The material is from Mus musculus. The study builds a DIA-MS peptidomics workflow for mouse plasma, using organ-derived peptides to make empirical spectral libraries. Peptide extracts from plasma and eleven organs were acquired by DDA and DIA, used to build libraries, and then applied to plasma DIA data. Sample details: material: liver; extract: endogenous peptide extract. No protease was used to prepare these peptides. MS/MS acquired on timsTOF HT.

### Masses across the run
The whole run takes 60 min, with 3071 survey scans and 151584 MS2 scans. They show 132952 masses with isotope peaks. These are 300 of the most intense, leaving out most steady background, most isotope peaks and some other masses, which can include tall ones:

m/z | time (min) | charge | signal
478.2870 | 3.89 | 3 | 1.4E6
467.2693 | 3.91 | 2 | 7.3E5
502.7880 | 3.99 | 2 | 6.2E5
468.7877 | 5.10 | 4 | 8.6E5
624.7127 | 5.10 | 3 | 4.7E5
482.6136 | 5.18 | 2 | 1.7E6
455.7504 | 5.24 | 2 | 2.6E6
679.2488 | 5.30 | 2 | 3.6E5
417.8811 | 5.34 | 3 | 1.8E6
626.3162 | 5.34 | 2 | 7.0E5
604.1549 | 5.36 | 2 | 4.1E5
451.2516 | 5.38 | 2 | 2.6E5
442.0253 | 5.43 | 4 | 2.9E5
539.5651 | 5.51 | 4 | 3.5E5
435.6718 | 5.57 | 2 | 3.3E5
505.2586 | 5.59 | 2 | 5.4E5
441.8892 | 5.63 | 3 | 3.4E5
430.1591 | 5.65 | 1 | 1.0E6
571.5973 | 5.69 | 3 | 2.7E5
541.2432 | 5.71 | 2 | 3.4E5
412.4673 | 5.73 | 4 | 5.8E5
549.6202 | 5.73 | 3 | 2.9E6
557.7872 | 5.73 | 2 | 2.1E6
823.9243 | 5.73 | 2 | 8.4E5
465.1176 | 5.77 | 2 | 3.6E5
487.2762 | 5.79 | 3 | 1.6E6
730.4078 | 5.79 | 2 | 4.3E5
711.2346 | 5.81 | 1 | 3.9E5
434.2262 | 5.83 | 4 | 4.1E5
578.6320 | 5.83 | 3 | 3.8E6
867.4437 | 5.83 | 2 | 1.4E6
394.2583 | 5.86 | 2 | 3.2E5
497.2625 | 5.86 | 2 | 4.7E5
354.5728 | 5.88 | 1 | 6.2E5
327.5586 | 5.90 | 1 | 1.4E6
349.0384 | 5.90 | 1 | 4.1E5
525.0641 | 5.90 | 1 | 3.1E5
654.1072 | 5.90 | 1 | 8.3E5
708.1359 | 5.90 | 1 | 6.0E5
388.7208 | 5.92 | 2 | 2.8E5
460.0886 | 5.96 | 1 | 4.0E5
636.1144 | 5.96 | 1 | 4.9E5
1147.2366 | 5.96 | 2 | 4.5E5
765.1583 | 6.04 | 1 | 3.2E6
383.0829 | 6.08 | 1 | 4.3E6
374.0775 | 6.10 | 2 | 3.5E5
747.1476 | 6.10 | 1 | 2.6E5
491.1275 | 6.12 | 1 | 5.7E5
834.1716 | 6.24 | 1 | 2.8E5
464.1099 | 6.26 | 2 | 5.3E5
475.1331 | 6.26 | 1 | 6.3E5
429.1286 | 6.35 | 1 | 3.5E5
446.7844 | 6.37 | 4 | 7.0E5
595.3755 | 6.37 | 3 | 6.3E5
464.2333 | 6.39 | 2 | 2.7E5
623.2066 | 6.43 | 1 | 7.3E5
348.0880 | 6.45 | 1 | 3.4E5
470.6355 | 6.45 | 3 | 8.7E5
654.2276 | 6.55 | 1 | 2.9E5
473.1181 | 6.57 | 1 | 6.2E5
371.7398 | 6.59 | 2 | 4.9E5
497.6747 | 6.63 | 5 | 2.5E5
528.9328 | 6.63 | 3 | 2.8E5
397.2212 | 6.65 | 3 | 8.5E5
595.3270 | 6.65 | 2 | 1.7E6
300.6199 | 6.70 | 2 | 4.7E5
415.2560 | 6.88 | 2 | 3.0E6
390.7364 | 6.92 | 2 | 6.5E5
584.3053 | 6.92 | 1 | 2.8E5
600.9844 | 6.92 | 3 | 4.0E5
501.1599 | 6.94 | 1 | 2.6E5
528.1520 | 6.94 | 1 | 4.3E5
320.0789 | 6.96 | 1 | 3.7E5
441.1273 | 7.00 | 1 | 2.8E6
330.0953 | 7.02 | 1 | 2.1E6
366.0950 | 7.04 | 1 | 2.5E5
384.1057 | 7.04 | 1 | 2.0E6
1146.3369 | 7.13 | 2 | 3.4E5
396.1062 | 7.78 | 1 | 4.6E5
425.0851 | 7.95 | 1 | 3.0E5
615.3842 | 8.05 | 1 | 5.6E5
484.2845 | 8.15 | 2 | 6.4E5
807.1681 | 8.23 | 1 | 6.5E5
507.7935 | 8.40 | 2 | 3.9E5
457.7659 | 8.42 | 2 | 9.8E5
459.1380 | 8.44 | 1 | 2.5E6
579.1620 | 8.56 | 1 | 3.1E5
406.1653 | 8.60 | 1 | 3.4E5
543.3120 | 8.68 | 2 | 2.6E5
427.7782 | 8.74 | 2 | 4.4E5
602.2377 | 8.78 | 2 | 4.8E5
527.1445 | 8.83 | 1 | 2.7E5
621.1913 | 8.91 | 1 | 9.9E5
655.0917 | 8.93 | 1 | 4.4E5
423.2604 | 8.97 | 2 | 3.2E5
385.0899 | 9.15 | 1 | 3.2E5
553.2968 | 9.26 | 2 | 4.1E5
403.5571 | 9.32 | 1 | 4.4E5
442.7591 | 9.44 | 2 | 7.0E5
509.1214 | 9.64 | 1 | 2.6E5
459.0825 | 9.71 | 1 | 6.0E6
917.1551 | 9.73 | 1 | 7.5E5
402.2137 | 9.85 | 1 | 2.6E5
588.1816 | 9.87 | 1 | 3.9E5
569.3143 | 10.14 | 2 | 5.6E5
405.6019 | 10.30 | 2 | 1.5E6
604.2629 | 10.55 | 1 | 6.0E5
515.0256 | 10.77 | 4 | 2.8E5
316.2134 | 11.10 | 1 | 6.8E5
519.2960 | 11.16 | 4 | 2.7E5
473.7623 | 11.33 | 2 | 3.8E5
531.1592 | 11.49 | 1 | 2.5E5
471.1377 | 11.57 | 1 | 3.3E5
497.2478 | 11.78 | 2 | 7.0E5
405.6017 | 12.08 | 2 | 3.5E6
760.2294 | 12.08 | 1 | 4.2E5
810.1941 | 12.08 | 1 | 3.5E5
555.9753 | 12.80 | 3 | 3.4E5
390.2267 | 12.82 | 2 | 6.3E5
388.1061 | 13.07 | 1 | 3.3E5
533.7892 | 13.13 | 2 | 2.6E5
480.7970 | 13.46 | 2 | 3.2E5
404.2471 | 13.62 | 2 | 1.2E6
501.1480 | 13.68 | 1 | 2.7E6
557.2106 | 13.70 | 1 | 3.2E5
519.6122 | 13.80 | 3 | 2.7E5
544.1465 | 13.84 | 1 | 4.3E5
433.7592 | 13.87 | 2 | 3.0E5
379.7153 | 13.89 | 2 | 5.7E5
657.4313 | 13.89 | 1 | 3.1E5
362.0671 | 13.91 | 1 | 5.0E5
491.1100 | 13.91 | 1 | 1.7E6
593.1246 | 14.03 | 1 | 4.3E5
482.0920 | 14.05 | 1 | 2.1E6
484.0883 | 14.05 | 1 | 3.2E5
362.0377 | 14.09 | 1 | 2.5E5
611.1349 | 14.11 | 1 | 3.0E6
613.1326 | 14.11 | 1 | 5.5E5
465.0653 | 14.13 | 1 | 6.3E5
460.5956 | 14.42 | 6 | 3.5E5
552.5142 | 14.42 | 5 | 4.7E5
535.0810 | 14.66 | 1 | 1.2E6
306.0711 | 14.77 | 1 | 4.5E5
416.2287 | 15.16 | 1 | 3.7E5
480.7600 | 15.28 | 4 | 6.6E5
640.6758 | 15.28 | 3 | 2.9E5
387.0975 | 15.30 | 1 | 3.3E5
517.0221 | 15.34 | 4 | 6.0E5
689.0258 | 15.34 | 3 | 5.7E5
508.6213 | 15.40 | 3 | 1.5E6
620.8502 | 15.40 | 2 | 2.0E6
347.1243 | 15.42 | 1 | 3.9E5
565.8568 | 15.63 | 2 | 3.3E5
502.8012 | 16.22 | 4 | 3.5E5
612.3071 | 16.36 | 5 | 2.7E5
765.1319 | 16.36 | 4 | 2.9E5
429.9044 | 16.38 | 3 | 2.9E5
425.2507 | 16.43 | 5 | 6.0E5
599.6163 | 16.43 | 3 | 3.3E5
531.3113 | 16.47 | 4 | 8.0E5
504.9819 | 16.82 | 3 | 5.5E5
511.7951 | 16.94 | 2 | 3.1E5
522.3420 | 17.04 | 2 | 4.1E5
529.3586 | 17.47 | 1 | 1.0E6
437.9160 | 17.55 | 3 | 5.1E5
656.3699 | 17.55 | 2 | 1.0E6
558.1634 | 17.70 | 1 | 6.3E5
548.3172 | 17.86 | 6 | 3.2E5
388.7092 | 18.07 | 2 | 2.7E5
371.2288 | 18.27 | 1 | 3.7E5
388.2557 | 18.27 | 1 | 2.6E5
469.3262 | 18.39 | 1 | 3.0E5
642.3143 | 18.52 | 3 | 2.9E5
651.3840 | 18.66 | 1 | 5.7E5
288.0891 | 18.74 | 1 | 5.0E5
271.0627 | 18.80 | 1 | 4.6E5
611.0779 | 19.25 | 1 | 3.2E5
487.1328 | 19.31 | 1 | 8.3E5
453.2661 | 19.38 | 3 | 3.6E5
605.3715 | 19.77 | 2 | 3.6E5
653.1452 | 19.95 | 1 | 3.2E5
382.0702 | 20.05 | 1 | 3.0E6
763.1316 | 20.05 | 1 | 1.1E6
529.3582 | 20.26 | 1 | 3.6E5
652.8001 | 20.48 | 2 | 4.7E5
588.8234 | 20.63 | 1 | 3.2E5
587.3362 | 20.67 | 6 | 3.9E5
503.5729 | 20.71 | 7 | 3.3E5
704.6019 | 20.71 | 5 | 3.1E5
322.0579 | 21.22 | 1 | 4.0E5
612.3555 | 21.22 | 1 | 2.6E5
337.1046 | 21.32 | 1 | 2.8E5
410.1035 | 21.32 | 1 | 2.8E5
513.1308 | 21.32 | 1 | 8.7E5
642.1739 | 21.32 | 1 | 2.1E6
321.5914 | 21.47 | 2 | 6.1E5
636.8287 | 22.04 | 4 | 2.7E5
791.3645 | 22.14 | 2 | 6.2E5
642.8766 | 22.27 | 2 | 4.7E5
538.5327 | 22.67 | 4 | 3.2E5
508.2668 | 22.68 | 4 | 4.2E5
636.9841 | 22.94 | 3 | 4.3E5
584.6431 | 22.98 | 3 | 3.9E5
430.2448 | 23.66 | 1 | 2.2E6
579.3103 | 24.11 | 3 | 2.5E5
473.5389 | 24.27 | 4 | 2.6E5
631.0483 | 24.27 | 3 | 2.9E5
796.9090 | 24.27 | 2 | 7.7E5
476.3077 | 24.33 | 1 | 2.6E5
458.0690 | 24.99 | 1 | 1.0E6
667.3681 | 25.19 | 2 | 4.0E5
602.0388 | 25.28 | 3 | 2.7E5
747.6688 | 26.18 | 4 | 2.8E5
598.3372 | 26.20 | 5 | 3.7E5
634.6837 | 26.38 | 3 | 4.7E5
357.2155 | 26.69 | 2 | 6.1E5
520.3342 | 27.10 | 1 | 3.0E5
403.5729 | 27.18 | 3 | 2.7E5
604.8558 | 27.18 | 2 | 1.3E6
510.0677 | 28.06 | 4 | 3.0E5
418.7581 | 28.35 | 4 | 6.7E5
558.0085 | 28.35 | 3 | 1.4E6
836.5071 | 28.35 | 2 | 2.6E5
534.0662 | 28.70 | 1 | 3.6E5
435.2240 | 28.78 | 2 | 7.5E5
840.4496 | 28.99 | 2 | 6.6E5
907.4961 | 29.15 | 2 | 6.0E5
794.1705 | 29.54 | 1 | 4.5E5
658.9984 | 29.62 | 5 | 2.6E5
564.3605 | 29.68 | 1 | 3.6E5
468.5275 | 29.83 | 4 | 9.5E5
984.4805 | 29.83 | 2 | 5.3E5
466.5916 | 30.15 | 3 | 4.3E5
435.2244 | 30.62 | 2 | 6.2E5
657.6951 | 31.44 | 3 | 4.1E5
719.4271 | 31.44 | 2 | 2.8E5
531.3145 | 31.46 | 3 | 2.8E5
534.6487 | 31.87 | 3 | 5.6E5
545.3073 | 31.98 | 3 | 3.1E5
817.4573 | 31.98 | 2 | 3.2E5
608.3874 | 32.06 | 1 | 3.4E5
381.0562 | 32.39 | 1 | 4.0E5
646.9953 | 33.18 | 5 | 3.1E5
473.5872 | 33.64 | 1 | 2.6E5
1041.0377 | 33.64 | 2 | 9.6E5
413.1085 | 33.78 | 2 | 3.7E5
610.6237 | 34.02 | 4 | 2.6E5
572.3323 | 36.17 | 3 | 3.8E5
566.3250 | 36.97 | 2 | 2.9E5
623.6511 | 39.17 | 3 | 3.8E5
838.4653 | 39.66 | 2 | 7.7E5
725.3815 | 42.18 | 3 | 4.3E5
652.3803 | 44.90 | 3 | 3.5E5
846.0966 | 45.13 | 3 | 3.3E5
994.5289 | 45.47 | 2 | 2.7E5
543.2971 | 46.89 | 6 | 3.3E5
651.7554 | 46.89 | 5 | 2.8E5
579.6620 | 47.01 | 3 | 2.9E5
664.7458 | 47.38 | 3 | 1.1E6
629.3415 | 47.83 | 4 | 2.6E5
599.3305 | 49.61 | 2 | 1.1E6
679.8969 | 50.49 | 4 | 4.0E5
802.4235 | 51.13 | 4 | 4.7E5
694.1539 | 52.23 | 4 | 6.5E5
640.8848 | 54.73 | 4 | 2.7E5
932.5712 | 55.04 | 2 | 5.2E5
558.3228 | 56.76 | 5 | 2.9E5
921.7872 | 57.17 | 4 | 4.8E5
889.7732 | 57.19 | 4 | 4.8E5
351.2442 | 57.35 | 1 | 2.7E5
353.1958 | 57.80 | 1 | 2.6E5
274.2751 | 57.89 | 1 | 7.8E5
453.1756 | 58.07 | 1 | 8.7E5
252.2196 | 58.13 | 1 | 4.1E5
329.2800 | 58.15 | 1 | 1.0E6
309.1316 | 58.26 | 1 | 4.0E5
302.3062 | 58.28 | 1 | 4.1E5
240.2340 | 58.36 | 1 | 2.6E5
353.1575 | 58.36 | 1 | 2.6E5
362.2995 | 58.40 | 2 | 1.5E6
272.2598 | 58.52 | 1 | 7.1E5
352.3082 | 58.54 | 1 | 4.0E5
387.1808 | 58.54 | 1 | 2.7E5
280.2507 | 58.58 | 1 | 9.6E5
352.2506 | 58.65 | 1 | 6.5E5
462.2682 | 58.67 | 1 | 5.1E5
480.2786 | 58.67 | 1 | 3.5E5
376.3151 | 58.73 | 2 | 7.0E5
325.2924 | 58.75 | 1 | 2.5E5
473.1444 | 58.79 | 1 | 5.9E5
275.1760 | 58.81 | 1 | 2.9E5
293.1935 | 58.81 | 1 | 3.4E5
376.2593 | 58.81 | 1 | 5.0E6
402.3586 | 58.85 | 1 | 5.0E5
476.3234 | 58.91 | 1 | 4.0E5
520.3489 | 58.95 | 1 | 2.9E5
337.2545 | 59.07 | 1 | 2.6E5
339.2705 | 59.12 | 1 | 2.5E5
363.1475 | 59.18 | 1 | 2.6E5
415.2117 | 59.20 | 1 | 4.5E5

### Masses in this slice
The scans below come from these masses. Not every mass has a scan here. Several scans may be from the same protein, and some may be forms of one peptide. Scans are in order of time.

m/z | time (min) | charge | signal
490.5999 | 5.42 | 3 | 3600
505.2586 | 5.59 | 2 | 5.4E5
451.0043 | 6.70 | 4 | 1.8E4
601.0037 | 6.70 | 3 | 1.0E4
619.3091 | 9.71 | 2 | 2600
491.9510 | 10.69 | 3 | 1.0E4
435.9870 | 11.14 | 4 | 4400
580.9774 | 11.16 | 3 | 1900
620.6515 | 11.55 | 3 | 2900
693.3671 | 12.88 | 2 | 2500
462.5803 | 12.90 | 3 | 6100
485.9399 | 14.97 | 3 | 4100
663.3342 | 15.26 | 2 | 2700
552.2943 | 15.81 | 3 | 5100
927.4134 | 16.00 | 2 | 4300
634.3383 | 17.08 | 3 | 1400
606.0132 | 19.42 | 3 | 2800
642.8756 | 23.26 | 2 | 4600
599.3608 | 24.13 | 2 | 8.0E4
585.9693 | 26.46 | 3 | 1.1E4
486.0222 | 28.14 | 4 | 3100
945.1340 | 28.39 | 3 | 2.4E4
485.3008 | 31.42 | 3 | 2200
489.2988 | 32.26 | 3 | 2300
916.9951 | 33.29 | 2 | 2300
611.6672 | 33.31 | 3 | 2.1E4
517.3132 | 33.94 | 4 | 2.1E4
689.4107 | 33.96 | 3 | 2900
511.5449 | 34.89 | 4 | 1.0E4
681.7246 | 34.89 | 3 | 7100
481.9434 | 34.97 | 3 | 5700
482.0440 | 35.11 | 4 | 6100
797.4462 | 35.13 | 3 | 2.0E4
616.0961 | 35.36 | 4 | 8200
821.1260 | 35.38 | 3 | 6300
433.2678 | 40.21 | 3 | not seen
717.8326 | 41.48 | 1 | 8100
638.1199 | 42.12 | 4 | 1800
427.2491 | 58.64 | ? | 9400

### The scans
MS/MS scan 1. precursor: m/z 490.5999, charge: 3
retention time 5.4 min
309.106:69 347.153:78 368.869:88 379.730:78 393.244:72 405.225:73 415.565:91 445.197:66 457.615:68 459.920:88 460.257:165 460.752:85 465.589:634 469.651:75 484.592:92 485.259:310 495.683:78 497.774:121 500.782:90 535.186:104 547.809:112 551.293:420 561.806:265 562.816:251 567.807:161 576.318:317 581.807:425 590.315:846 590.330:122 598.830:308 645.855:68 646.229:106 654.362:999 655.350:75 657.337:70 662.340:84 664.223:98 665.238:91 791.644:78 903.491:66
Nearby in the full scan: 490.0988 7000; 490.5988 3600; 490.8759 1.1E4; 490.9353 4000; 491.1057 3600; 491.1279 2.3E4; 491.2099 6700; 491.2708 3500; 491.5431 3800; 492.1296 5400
Matched peaks: y7 = 662.340; y9 2+ = 460.257; y13 2+ = 657.337; b5 = 551.293; b9 2+ = 497.774; b10 2+ = 561.806; b11 2+ = 590.315; b12 2+ = 654.362; b4-NH3 = 405.225; b11-NH3 2+ = 581.807; b12-NH3 2+ = 645.855; precursor-H2O 3+ = 484.592
Possible peptides:
1. RAPPETRVSQGKSG (99%)

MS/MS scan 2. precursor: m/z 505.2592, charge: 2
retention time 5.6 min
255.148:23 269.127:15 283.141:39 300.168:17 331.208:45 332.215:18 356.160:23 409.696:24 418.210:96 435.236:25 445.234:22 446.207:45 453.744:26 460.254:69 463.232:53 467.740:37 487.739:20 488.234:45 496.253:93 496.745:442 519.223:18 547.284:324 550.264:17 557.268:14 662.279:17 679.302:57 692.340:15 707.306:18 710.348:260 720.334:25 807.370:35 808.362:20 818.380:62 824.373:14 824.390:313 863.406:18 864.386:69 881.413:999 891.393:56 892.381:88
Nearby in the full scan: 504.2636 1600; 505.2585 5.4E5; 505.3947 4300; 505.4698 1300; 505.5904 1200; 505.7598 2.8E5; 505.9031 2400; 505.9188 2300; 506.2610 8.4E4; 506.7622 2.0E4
Matched peaks: y3 = 331.208; y4 = 460.254; y5 = 547.284; y6 = 710.348; y7 = 824.390; y8 = 881.413; b3 = 300.168; b4 = 463.232; b5 = 550.264; b6 = 679.302; b7 2+ = 418.210; b8 2+ = 467.740; y6-H2O = 692.340; y7-NH3 = 807.370; y8-H2O = 863.406; y8-NH3 = 864.386; b3-NH3 = 283.141; b4-NH3 = 446.207; b6-NH3 = 662.279; b7-NH3 = 818.380; b7-NH3 2+ = 409.696; a4 = 435.236; precursor-H2O 2+ = 496.253; precursor-NH3 2+ = 496.745
Possible peptides:
1. KGNYSERVG (99%)

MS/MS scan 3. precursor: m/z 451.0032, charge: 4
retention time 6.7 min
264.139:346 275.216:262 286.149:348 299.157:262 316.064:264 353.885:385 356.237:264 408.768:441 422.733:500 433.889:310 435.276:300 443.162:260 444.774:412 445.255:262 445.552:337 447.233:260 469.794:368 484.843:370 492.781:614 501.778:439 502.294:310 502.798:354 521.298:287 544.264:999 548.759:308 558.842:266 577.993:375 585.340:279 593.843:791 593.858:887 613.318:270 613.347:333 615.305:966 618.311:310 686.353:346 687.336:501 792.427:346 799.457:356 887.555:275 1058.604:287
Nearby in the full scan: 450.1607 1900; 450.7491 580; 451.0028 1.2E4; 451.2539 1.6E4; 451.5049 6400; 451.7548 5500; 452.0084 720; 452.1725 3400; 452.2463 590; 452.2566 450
Matched peaks: y8 = 887.555; y11 2+ = 593.843; b5 = 544.264; b6 = 615.305; b7 = 686.353; y8-H2O 2+ = 435.276; y9-H2O 2+ = 492.781; y11-NH3 2+ = 585.340
Possible peptides:
1. AARNMAALDAADRAKKK (90%)

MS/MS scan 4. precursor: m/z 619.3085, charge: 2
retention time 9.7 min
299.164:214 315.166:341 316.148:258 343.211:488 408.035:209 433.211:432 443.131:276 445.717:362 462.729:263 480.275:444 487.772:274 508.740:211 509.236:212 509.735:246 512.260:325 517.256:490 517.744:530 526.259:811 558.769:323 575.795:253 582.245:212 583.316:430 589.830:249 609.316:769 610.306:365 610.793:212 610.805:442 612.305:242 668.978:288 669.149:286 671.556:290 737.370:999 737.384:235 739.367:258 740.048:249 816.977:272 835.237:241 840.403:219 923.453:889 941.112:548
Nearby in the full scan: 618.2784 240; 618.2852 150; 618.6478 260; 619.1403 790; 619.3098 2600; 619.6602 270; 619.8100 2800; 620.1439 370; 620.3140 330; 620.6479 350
Matched peaks: y3 = 343.211; y4 = 480.275; y5 = 609.316; y6 = 737.370; y7 = 923.453; y9 2+ = 575.795; b3 = 315.166; b8 2+ = 526.259; b8-H2O 2+ = 517.256; b8-NH3 2+ = 517.744; precursor-H2O 2+ = 610.306; precursor-NH3 2+ = 610.793; precursor-H2O 2+ isotope = 610.805
Possible peptides:
1. SVQWQEHRPA (99%)

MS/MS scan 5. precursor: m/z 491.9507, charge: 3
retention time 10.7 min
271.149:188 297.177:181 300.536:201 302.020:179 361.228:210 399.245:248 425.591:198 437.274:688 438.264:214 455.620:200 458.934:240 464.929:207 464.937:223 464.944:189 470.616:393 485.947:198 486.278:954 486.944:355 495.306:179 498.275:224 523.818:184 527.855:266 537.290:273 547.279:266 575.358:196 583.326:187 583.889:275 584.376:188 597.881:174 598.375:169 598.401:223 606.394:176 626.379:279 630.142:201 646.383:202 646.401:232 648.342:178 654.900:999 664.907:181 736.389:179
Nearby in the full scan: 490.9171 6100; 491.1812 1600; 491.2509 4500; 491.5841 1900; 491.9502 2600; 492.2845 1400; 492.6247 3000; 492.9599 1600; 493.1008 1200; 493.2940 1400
Matched peaks: y5 = 648.342; b2 = 271.149; b4 = 498.275; b5 = 626.379; b10 2+ = 597.881; b11 2+ = 654.900; b6-H2O 2+ = 361.228; b11-NH3 2+ = 646.383; a5 = 598.375; precursor-CH4SO 3+ = 470.616; precursor-H2O 3+ = 485.947; precursor-NH3 3+ = 486.278
Possible peptides:
1. NRVQKLSRVINM[+15.9949] (99%)

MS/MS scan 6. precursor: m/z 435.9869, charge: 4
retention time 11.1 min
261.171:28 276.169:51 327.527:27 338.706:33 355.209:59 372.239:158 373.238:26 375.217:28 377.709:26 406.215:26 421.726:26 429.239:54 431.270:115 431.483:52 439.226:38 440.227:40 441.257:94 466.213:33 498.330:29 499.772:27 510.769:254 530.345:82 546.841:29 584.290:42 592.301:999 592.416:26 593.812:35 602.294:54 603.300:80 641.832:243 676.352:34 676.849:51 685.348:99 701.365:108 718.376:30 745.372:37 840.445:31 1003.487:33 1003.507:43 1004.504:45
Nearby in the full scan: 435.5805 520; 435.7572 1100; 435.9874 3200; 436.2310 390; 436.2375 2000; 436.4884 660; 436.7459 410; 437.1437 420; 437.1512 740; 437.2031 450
Matched peaks: y2 = 276.169; y3 = 439.226; y4 = 602.294; y5 = 701.365; y6 2+ = 429.239; y7 2+ = 510.769; y8 2+ = 592.301; y9 2+ = 641.832; y10 2+ = 685.348; b3 = 372.239; y4-H2O = 584.290; y6-NH3 = 840.445; y7-NH3 = 1003.507; y10-H2O 2+ = 676.352; y10-NH3 2+ = 676.849; b3-NH3 = 355.209; b4-H2O = 441.257; precursor-H2O 4+ = 431.483; y7-NH3 isotope = 1004.504
Possible peptides:
1. RSKSVYYRVYYTR (99%)

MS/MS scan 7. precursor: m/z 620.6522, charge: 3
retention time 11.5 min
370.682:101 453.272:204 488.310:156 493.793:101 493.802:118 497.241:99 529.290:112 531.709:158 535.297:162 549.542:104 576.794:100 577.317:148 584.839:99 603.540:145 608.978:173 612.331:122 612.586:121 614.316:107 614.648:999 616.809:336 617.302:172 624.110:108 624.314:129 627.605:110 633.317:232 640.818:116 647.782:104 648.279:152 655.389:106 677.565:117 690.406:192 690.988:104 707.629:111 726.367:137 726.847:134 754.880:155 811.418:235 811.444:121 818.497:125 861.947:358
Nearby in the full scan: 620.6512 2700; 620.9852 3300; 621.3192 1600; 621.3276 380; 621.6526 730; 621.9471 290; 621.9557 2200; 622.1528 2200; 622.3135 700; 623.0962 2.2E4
Matched peaks: y5 = 577.317; y6 = 690.406; y7 = 818.497; y8 2+ = 453.272; y13 2+ = 726.367; y14 2+ = 754.880; y15 2+ = 811.418; y16 2+ = 861.947; b6 = 624.314; b12-H2O 2+ = 633.317; precursor-H2O 3+ = 614.648
Possible peptides:
1. HTLGSQDTDSKIISTEK (99%)

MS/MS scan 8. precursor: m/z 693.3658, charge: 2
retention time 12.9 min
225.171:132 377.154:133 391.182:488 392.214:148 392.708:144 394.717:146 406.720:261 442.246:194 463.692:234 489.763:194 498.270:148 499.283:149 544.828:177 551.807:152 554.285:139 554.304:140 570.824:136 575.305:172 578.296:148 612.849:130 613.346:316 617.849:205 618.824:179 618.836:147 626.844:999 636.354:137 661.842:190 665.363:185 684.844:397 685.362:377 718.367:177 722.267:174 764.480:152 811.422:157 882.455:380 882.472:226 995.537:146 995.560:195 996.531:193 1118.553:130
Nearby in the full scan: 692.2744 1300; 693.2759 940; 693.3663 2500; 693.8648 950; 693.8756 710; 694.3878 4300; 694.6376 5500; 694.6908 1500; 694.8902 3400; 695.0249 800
Matched peaks: y3 = 391.182; y5 = 575.305; b6 = 811.422; b7 = 882.455; b8 = 995.537; b8 2+ = 498.270; b10 2+ = 626.844; b8-NH3 2+ = 489.763; precursor-NH3 2+ = 684.844
Possible peptides:
1. RLEHQFALKED (90%)

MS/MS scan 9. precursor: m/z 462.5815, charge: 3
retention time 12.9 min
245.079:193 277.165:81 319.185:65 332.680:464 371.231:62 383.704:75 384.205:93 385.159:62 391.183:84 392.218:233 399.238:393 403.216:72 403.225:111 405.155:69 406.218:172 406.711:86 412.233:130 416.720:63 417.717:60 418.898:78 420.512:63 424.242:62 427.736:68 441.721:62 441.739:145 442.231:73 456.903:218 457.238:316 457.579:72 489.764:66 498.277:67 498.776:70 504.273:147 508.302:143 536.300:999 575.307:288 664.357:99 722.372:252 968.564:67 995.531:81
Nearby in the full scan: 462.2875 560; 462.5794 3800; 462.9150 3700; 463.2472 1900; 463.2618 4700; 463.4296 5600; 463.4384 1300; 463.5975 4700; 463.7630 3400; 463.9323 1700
Same neutral mass as scan 8, at another charge and at about the same time. The peaks in common include that scan's b8, b8 2+, y3 and y5.
Matched peaks: y3 = 391.183; y4 = 504.273; y5 = 575.307; y6 = 722.372; b3 = 399.238; b4 = 536.300; b5 = 664.357; b5 2+ = 332.680; b6 2+ = 406.218; b7 2+ = 441.739; b8 = 995.531; b8 2+ = 498.277; y2-H2O = 245.079; y7-H2O 2+ = 416.720; b8-NH3 2+ = 489.764; a4 = 508.302; precursor-NH3 3+ = 456.903; LKE internal = 371.231; precursor-NH3 3+ isotope = 457.238; b8 2+ isotope = 498.776
Possible peptides:
1. RLEHQFALKED (99%)

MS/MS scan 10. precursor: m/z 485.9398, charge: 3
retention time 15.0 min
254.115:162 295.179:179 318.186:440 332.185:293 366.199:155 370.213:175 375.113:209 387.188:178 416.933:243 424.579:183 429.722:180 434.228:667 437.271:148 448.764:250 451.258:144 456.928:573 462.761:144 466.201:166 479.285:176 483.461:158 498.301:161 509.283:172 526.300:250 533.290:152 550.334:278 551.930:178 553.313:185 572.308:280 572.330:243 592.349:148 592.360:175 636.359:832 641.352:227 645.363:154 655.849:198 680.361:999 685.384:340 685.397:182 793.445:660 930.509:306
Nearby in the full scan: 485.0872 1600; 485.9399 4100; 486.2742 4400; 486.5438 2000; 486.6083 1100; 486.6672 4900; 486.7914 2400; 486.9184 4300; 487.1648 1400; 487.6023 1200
Matched peaks: y4 = 434.228; y5 = 533.290; y6 = 680.361; y7 = 793.445; y8 = 930.509; y10 2+ = 572.308; y11 2+ = 636.359; y12 3+ = 456.928; b5 = 526.300; b6 2+ = 332.185; b3-H2O = 295.179; b10-H2O 2+ = 553.313; a5 = 498.301; VTGE internal = 387.188
Possible peptides:
1. SPKNVHLFVTGEK (99%)

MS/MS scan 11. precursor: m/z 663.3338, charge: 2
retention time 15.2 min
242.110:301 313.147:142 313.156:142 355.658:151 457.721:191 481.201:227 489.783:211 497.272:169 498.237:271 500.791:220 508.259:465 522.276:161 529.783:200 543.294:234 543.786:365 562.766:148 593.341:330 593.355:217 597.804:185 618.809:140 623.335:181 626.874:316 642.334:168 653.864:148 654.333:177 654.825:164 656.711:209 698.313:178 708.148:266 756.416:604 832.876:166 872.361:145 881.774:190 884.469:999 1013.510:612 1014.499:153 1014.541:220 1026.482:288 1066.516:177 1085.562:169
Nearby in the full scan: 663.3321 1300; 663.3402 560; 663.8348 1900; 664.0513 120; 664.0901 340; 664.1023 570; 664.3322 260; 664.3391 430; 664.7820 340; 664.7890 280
Matched peaks: y5 = 593.355; y6 = 756.416; y8 = 884.469; y9 = 1013.510; b2 = 242.110; b3 = 313.147; b9 = 1026.482; b11 2+ = 618.809; y11-H2O 2+ = 597.804; b5-H2O = 481.201; precursor-H2O 2+ = 654.333; precursor-NH3 2+ = 654.825
Possible peptides:
1. [+42.0106]-AQAEGAYHRPLA (99%)

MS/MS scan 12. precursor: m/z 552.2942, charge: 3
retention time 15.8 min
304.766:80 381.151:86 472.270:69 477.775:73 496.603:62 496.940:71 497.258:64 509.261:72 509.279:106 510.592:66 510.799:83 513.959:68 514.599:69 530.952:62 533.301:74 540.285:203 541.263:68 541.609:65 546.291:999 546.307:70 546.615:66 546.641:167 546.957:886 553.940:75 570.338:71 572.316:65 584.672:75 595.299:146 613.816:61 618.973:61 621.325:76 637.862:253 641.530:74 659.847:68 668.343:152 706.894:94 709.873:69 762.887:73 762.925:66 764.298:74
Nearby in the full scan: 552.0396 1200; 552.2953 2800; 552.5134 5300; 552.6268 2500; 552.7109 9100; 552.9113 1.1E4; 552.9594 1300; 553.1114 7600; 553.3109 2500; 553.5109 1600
Matched peaks: y11 2+ = 637.862; y13 3+ = 509.279; b3 = 381.151; b11 2+ = 668.343; b10-H2O 2+ = 595.299; b11-NH3 2+ = 659.847; precursor-H2O 3+ = 546.291; precursor-NH3 3+ = 546.615
Possible peptides:
1. ENHHLRVSFSKSTI (60%)

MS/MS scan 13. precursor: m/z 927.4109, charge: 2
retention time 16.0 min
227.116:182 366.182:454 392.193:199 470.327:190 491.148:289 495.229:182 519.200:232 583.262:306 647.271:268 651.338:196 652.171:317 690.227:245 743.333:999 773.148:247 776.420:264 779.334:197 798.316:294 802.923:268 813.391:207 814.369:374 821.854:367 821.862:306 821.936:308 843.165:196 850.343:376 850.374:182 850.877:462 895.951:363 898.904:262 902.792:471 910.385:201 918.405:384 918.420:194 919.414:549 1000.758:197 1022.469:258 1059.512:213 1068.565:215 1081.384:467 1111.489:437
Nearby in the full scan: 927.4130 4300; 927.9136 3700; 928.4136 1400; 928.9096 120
Matched peaks: y7 = 743.333; y8 = 814.369; y16 2+ = 821.862; y17 2+ = 850.374; y18 2+ = 898.904; b5 = 366.182; b12 = 1111.489; precursor-H2O 2+ = 918.405
Possible peptides:
1. GPGPGESSELEAPGSPDDR (90%)

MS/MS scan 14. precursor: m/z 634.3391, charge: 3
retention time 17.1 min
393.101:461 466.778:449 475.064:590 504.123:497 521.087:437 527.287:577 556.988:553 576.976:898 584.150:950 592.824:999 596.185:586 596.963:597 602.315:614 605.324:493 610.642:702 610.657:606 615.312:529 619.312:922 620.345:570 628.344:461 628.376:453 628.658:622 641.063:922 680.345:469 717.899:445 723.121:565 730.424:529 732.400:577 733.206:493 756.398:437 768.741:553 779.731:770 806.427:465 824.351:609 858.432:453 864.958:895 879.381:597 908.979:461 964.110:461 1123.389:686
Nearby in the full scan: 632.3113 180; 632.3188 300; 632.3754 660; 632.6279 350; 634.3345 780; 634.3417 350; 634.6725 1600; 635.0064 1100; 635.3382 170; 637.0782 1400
Matched peaks: nothing assigned
Possible peptides: no confident match

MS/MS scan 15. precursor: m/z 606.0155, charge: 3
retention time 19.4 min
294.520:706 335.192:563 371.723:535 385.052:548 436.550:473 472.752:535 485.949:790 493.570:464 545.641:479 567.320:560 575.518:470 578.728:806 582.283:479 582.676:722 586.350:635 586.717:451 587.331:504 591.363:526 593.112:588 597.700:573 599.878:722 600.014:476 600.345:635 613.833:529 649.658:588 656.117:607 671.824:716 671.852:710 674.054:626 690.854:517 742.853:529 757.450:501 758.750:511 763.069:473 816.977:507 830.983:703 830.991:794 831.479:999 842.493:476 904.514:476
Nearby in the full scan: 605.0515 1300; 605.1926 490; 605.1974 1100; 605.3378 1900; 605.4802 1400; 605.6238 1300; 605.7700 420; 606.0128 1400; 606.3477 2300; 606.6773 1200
Matched peaks: b8 = 842.493; b14 2+ = 757.450; b15 2+ = 830.983; precursor-H2O 3+ = 600.014; precursor-NH3 3+ = 600.345; b15 2+ isotope = 831.479
Possible peptides:
1. ALKTRGNTPKYGLIFH (60%)

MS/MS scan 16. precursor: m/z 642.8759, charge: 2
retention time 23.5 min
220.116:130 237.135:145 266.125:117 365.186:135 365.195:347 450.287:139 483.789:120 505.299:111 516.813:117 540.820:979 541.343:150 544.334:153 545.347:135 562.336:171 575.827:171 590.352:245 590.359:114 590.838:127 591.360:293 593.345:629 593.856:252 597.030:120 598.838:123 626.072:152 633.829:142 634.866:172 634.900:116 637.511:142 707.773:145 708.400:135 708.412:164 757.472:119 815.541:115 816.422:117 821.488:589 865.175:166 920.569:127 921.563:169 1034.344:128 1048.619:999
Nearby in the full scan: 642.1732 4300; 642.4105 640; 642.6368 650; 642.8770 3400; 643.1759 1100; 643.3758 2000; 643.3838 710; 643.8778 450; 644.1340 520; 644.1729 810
Matched peaks: y5 = 545.347; y6 = 708.400; y7 = 821.488; y8 = 920.569; y9 = 1048.619; y10 2+ = 593.345; b2 = 237.135; b3 = 365.195; b9 2+ = 540.820; b10 2+ = 590.352; HQ internal = 266.125
Possible peptides:
1. VHQVLYRALVS (99%)

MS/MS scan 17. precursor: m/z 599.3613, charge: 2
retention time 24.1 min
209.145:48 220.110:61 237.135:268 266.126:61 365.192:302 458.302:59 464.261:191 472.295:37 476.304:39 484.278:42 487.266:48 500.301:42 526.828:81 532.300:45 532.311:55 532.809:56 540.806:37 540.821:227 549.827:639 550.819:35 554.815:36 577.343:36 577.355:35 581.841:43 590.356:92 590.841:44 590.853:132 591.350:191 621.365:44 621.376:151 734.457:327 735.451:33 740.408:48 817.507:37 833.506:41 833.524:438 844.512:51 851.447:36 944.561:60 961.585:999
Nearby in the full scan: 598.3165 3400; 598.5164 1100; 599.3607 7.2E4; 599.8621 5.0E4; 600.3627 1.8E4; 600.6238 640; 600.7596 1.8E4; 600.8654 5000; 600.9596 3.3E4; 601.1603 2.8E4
Against scan 16, this peptide measures about 87.03 Da lighter. Recurring here: that scan's b2, b3 and b9 2+. Moved by the same mass, divided by the ion's charge: scan 16's y6 to 621.376 (y5 here), y7 to 734.457 (y6 here), y8 to 833.524 (y7 here), y9 to 961.585 (y8 here), y10 2+ to 549.827 (y9 2+ here).
Matched peaks: y4 = 458.302; y5 = 621.376; y6 = 734.457; y7 = 833.524; y8 = 961.585; y9 2+ = 549.827; b2 = 237.135; b3 = 365.192; b4 = 464.261; b5 = 577.343; b6 = 740.408; b8 2+ = 484.278; b9 2+ = 540.821; y8-NH3 = 944.561; b9-NH3 2+ = 532.311; precursor-H2O 2+ = 590.356; precursor-NH3 2+ = 590.841; HQ internal = 266.126; b9-NH3 2+ isotope = 532.809; precursor-H2O 2+ isotope = 590.853; precursor-H2O 2+ 2nd isotope = 591.350
Possible peptides:
1. VHQVLYRALV (99%)

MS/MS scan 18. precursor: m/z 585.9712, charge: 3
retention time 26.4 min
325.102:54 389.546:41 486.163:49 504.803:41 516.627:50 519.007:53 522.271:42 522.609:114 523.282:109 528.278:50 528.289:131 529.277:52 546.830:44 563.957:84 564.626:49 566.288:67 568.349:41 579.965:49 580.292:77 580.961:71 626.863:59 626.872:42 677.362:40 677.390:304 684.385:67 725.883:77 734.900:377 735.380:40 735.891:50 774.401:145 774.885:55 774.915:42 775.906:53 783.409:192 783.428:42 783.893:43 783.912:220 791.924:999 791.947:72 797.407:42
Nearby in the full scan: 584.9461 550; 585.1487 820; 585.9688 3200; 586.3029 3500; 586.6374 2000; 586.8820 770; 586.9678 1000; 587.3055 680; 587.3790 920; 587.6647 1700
Matched peaks: y6 = 783.409; y10 2+ = 626.863; y11 2+ = 677.390; y12 2+ = 734.900; y13 2+ = 791.924; b4-H2O = 486.163; precursor-H2O 3+ = 579.965; precursor-NH3 3+ = 580.292
Possible peptides:
1. [+42.0106]-MNDTVTIRTRKFMT (45%)
2. [+42.0106]-MNDTVTLRTRKFMT (45%)

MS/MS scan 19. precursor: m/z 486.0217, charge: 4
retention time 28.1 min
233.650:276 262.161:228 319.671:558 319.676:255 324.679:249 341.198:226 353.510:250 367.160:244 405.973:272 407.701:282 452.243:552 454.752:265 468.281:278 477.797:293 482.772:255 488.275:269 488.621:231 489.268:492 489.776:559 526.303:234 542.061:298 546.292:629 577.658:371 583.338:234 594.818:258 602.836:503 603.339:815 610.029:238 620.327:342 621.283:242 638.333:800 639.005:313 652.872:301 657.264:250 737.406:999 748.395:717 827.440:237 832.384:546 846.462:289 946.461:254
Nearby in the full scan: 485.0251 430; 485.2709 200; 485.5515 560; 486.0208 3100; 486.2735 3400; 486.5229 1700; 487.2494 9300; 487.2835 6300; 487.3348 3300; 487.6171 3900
Matched peaks: y8 2+ = 489.268; y9 2+ = 546.292; y10 2+ = 602.836; b4 = 452.243; b6 = 638.333; b6 2+ = 319.671; b7 = 737.406; b9 2+ = 482.772; b14 2+ = 748.395; y6-NH3 = 846.462; b6-H2O = 620.327
Possible peptides:
1. GHRTVSVLNGGFRNWLK (90%)

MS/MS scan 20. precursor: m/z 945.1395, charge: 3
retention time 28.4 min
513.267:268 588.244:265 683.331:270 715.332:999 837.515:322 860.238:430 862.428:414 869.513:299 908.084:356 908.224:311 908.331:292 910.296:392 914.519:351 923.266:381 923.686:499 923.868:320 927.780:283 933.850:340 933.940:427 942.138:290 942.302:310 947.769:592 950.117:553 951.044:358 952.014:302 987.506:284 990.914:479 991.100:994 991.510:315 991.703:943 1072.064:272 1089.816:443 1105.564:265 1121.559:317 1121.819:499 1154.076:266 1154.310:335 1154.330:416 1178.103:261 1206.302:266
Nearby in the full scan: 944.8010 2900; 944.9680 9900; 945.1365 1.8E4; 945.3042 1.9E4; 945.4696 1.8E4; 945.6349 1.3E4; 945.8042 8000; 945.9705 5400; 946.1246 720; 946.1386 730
Matched peaks: nothing assigned
Possible peptides: no confident match

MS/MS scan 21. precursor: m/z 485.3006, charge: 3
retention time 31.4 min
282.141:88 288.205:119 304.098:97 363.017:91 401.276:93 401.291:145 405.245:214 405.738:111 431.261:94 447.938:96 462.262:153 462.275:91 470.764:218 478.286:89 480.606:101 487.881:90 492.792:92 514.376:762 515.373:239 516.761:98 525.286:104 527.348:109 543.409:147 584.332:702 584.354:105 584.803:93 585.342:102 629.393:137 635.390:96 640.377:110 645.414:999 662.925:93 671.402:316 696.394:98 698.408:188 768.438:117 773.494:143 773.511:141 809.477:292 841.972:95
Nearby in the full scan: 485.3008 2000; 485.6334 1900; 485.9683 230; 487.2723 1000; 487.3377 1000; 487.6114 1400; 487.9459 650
Matched peaks: y2 = 288.205; y3 = 401.291; y4 = 514.376; y5 = 645.414; y6 = 773.511; y10 2+ = 635.390; b5 = 584.332; b7 = 809.477; b7 2+ = 405.245; b8 2+ = 470.764
Possible peptides:
1. LARWGPKMLLLR (99%)

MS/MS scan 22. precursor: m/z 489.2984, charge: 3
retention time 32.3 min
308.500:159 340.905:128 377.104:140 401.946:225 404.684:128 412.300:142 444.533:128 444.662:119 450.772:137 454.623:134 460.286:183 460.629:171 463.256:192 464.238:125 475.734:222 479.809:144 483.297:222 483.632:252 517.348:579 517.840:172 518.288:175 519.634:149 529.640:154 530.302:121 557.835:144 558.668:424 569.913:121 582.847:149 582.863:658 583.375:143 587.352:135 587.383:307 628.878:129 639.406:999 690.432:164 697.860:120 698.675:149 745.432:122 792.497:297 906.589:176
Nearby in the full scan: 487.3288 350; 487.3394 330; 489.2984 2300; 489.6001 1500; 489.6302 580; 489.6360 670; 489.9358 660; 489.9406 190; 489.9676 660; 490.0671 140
Matched peaks: y7 = 792.497; y9 2+ = 517.348; y10 2+ = 582.863; y11 2+ = 639.406; y12 3+ = 460.286; precursor-H2O 3+ = 483.297; precursor-NH3 3+ = 483.632
Possible peptides:
1. STIMKLGLKKLFS (90%)

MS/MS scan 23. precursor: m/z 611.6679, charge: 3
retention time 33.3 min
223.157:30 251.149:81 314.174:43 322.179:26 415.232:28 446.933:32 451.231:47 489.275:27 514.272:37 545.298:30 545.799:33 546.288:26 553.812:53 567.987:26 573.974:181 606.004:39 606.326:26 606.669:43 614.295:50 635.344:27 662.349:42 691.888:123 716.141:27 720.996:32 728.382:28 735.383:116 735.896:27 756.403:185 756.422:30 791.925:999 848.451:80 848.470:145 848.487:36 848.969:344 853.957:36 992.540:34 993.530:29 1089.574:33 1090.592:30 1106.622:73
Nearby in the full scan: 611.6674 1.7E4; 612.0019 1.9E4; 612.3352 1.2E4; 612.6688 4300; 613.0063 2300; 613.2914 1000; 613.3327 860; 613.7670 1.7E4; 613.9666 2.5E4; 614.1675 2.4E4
Matched peaks: y9 = 1106.622; y9 2+ = 553.812; y11 2+ = 691.888; y12 2+ = 756.403; y13 2+ = 791.925; y14 2+ = 848.470; b2 = 251.149; b4 = 451.231; b5 = 614.295; y8-NH3 = 992.540; y9-NH3 = 1089.574; y9-NH3 2+ = 545.298; a2 = 223.157; IAE internal = 314.174; y9-NH3 2+ isotope = 545.799
Possible peptides:
1. HIAEYLPSYARPRFL (90%)

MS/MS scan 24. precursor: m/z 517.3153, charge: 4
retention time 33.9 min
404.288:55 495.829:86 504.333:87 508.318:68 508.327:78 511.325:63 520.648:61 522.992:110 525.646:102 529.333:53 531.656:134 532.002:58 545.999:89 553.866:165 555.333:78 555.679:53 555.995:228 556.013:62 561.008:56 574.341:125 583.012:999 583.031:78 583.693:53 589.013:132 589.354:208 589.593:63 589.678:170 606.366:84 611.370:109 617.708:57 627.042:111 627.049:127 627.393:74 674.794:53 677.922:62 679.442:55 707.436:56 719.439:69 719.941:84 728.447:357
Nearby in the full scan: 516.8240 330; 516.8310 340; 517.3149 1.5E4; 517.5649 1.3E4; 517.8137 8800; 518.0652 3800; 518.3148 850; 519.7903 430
Matched peaks: b9 2+ = 504.333; b10 2+ = 553.866; b11 2+ = 627.393; b12 2+ = 677.922; b13 2+ = 728.447; b14 3+ = 531.656; b15 3+ = 555.333; b16 3+ = 589.013; b13-H2O 2+ = 719.439; b13-NH3 2+ = 719.941
Possible peptides:
1. RARKLPIATVFTTHATLLG (90%)

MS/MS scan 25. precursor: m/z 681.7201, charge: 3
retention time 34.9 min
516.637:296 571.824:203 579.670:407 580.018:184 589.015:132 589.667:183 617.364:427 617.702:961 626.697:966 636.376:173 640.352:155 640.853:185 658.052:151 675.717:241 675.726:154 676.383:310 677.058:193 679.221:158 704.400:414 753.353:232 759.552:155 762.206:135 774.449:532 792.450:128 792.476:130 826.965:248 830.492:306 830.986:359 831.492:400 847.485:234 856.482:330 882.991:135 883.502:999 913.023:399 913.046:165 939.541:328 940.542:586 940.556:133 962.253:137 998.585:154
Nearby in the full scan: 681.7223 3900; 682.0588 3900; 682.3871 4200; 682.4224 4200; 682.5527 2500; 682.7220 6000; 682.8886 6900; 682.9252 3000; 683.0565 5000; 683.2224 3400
Matched peaks: y5 = 636.376; y8 = 998.585; y14 2+ = 856.482; y15 2+ = 913.023; b10 2+ = 571.824; b11 2+ = 640.352; b12 2+ = 704.400; b15 2+ = 882.991; b16 2+ = 939.541; y14-H2O 2+ = 847.485; precursor-H2O 3+ = 675.717; b11 2+ isotope = 640.853
Possible peptides:
1. AFLEQARKTPHKPFLLF (99%)

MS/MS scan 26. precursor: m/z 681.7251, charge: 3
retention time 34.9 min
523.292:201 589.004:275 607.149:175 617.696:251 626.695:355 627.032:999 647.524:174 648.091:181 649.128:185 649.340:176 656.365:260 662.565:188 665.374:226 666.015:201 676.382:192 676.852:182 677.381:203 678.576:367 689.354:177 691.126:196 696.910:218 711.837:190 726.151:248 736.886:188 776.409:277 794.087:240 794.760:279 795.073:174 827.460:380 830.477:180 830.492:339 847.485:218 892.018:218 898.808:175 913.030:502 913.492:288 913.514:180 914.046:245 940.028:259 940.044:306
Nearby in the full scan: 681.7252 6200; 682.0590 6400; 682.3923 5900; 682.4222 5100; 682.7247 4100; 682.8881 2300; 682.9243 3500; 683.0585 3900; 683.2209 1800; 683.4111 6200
Matched peaks: y15 2+ = 913.030; b9 2+ = 523.292; y14-H2O 2+ = 847.485
Possible peptides:
1. AFLEQARKTPHKPFLLF (60%)

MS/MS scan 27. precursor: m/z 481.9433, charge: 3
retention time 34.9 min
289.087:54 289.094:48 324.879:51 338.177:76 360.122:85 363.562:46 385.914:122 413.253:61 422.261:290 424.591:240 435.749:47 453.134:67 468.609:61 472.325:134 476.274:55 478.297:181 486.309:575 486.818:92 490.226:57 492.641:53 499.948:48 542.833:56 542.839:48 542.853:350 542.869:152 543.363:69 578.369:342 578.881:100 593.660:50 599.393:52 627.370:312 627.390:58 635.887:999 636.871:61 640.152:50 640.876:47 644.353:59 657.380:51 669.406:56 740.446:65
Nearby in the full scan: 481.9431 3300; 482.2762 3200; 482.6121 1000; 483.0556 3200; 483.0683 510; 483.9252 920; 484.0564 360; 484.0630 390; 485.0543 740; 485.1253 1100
Matched peaks: y4 = 472.325; y8 2+ = 422.261; y9 2+ = 486.309; y10 2+ = 542.853; y11 2+ = 578.369; y11 3+ = 385.914; y12 2+ = 635.887; b2 = 289.087; b3 = 360.122; y8-H2O 2+ = 413.253; y12-NH3 2+ = 627.370; precursor-NH3 3+ = 476.274
Possible peptides:
1. [+42.0106]-MDALKSAGRALIR (99%)

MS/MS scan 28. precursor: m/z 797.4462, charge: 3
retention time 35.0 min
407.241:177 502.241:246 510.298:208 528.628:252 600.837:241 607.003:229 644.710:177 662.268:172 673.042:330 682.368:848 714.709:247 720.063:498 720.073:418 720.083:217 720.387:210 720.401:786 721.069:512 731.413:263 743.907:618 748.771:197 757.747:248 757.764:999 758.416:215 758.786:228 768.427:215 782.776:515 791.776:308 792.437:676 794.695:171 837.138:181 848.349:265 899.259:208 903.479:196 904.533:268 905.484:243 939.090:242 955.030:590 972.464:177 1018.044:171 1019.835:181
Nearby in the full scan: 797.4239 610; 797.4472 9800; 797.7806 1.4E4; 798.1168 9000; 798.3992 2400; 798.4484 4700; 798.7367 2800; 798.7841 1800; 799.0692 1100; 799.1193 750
Matched peaks: y8 = 904.533; y19 3+ = 731.413; b13 2+ = 743.907; b14 2+ = 792.437; precursor-NH3 3+ = 791.776
Possible peptides:
1. TPKTQFSGLRQELPPQVHLLT (60%)

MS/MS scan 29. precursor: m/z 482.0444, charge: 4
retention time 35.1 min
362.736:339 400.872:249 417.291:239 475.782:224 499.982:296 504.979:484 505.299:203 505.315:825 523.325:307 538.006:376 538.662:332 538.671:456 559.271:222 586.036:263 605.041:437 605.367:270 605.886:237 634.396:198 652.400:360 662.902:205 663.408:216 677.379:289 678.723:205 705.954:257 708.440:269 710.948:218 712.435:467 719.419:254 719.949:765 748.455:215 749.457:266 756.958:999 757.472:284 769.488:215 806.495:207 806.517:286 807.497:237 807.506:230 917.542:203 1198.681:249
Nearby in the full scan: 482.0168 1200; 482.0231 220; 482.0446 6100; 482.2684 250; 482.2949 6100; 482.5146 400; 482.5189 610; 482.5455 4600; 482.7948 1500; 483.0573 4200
Matched peaks: y8 = 917.542; y9 2+ = 523.325; y12 2+ = 708.440; y13 2+ = 756.958; y13 3+ = 504.979; y14 2+ = 806.495; y14 3+ = 538.006; y13-NH3 2+ = 748.455; b6-H2O = 605.367; y13 3+ isotope = 505.315
Possible peptides:
1. [+42.0106]-ASLVPLKEKKLMEVKLG (90%)

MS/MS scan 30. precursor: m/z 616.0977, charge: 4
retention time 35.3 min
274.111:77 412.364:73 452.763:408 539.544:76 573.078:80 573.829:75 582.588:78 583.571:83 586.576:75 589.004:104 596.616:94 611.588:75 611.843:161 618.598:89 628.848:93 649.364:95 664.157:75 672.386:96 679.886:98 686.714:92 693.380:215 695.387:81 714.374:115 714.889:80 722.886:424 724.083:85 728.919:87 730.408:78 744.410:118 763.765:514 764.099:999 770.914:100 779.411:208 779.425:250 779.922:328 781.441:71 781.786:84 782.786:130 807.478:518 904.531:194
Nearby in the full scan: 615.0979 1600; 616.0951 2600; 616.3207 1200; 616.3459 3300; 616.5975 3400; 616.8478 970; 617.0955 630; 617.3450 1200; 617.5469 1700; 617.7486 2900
Matched peaks: y7 = 807.478; y8 = 904.531; y8 2+ = 452.763; y10 2+ = 573.829; y20 3+ = 763.765; y20 4+ = 573.078; b13 2+ = 722.886; b14 2+ = 779.425; b21 3+ = 781.441; y11-H2O 2+ = 628.848; b12-H2O 2+ = 649.364; b13-NH3 2+ = 714.374; b14-NH3 2+ = 770.914; precursor-H2O 4+ = 611.588; precursor-NH3 4+ = 611.843; PPQVHL internal = 672.386; y20 3+ isotope = 764.099; b14 2+ isotope = 779.922
Possible peptides:
1. ATPKTQFSGLRQELPPQVHLLT (90%)

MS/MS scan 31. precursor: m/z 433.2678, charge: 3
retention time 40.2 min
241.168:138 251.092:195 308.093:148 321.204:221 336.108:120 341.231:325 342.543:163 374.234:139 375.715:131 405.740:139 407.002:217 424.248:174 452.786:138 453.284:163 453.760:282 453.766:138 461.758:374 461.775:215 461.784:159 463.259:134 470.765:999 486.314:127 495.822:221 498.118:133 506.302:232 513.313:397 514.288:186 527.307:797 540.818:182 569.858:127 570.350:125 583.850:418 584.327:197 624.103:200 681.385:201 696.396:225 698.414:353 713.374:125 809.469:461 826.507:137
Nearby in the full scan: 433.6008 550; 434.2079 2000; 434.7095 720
Against scan 21, this peptide measures about 156.10 Da lighter. Shared peaks include that scan's b5, b7 and b8 2+.
Matched peaks: b3 = 341.231; b4 = 527.307; b5 = 584.327; b6 = 681.385; b7 = 809.469; b8 2+ = 470.765; b10 2+ = 583.850; b8-H2O 2+ = 461.758; KMLL internal = 486.314
Possible peptides:
1. LARWGPKMLLL (99%)

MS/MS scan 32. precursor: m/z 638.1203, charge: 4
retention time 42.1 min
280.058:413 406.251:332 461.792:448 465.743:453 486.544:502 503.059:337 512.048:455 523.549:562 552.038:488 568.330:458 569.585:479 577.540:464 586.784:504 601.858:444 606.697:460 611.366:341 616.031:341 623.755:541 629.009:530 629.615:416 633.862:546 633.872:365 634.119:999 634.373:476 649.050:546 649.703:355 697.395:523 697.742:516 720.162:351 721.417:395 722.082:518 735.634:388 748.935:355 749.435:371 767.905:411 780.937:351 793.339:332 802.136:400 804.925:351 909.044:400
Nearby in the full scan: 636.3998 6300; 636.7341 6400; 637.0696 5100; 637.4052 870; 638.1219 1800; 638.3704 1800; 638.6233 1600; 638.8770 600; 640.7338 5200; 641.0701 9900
Matched peaks: y12 2+ = 748.935; b17 3+ = 697.395; precursor-NH3 4+ = 633.862; y12 2+ isotope = 749.435
Possible peptides:
1. LARWGPKMLLLRLEHQFALKE (60%)

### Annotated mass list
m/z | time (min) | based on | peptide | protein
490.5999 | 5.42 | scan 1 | RAPPETRVSQGKSG | Tst
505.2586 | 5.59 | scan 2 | KGNYSERVG | H2ac4 (or a close relative)
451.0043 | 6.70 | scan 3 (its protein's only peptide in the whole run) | AARNMAALDAADRAKKK | Cdipt (rests on one peptide)
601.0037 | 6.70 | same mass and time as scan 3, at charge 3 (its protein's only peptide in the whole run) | AARNMAALDAADRAKKK | Cdipt (rests on one peptide)
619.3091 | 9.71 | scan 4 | SVQWQEHRPA | Man2b1
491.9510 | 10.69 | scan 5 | NRVQKLSRVINM[+15.9949] | Psmd6
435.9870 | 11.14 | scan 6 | RSKSVYYRVYYTR | Acbd3
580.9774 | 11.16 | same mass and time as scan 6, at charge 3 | RSKSVYYRVYYTR | Acbd3
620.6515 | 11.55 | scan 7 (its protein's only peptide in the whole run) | HTLGSQDTDSKIISTEK | Nt5dc1 (rests on one peptide)
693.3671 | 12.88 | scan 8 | RLEHQFALKED | Man2b1
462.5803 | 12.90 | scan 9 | RLEHQFALKED | Man2b1
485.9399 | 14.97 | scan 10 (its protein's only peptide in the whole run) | SPKNVHLFVTGEK | Utp25 (rests on one peptide)
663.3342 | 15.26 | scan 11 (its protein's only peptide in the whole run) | [+42.0106]-AQAEGAYHRPLA | Use1 (rests on one peptide)
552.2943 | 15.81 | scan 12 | ENHHLRVSFSKSTI (uncertain) | Ptbp2 (or a close relative), if the peptide is right
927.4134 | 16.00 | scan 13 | GPGPGESSELEAPGSPDDR | Tmem242
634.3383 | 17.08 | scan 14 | not assigned | -
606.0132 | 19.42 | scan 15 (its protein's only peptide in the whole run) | ALKTRGNTPKYGLIFH (uncertain) | Nop56, if the peptide is right (rests on one peptide)
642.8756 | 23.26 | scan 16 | VHQVLYRALVS | Tst
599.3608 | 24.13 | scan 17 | VHQVLYRALV | Tst
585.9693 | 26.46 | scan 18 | [+42.0106]-MNDTVTIRTRKFMT (I or L uncertain) | Rps24
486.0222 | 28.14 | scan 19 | GHRTVSVLNGGFRNWLK | Tst
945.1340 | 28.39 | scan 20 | not assigned | -
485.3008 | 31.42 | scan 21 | LARWGPKMLLLR | Man2b1
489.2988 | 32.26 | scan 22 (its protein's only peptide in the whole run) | STIMKLGLKKLFS | Rpl7l1 (rests on one peptide)
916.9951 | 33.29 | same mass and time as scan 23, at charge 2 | HIAEYLPSYARPRFL | Slc27a2
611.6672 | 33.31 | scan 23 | HIAEYLPSYARPRFL | Slc27a2
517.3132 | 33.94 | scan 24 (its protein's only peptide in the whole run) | RARKLPIATVFTTHATLLG | Gys2 (rests on one peptide)
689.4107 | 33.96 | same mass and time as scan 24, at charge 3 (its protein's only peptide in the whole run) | RARKLPIATVFTTHATLLG | Gys2 (rests on one peptide)
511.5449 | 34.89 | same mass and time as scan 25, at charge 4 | AFLEQARKTPHKPFLLF | Slc27a2
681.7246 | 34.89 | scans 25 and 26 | AFLEQARKTPHKPFLLF | Slc27a2
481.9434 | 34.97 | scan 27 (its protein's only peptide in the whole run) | [+42.0106]-MDALKSAGRALIR | Ldlrap1 (rests on one peptide)
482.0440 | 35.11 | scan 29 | [+42.0106]-ASLVPLKEKKLMEVKLG | Atp5mf
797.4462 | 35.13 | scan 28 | TPKTQFSGLRQELPPQVHLLT (uncertain) | Man2b1, if the peptide is right
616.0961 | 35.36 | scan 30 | ATPKTQFSGLRQELPPQVHLLT | Man2b1
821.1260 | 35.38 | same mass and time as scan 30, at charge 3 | ATPKTQFSGLRQELPPQVHLLT | Man2b1
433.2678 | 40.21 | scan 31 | LARWGPKMLLL | Man2b1
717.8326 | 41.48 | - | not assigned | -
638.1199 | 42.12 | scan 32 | LARWGPKMLLLRLEHQFALKE (uncertain) | Man2b1, if the peptide is right
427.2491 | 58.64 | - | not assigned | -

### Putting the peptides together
- Scans 1, 16, 17 and 19: 4 peptides of Thiosulfate sulfurtransferase (Tst, P52196). These scans cover residues 2-12, 120-136 and 282-295 of its 297 residues.
- Scans 4, 8, 9, 21, 30 and 31: 5 peptides of Lysosomal alpha-mannosidase (Man2b1, O09159). These scans cover residues 884-927 and 1004-1013 of its 1013 residues. Scans 28 and 32 may belong here too.
- Scans 23 and 25: 2 peptides of Long-chain fatty acid transport protein 2 (Slc27a2, O35488). These scans cover residues 58-74 and 545-559 of its 620 residues. Scan 26 may belong here too.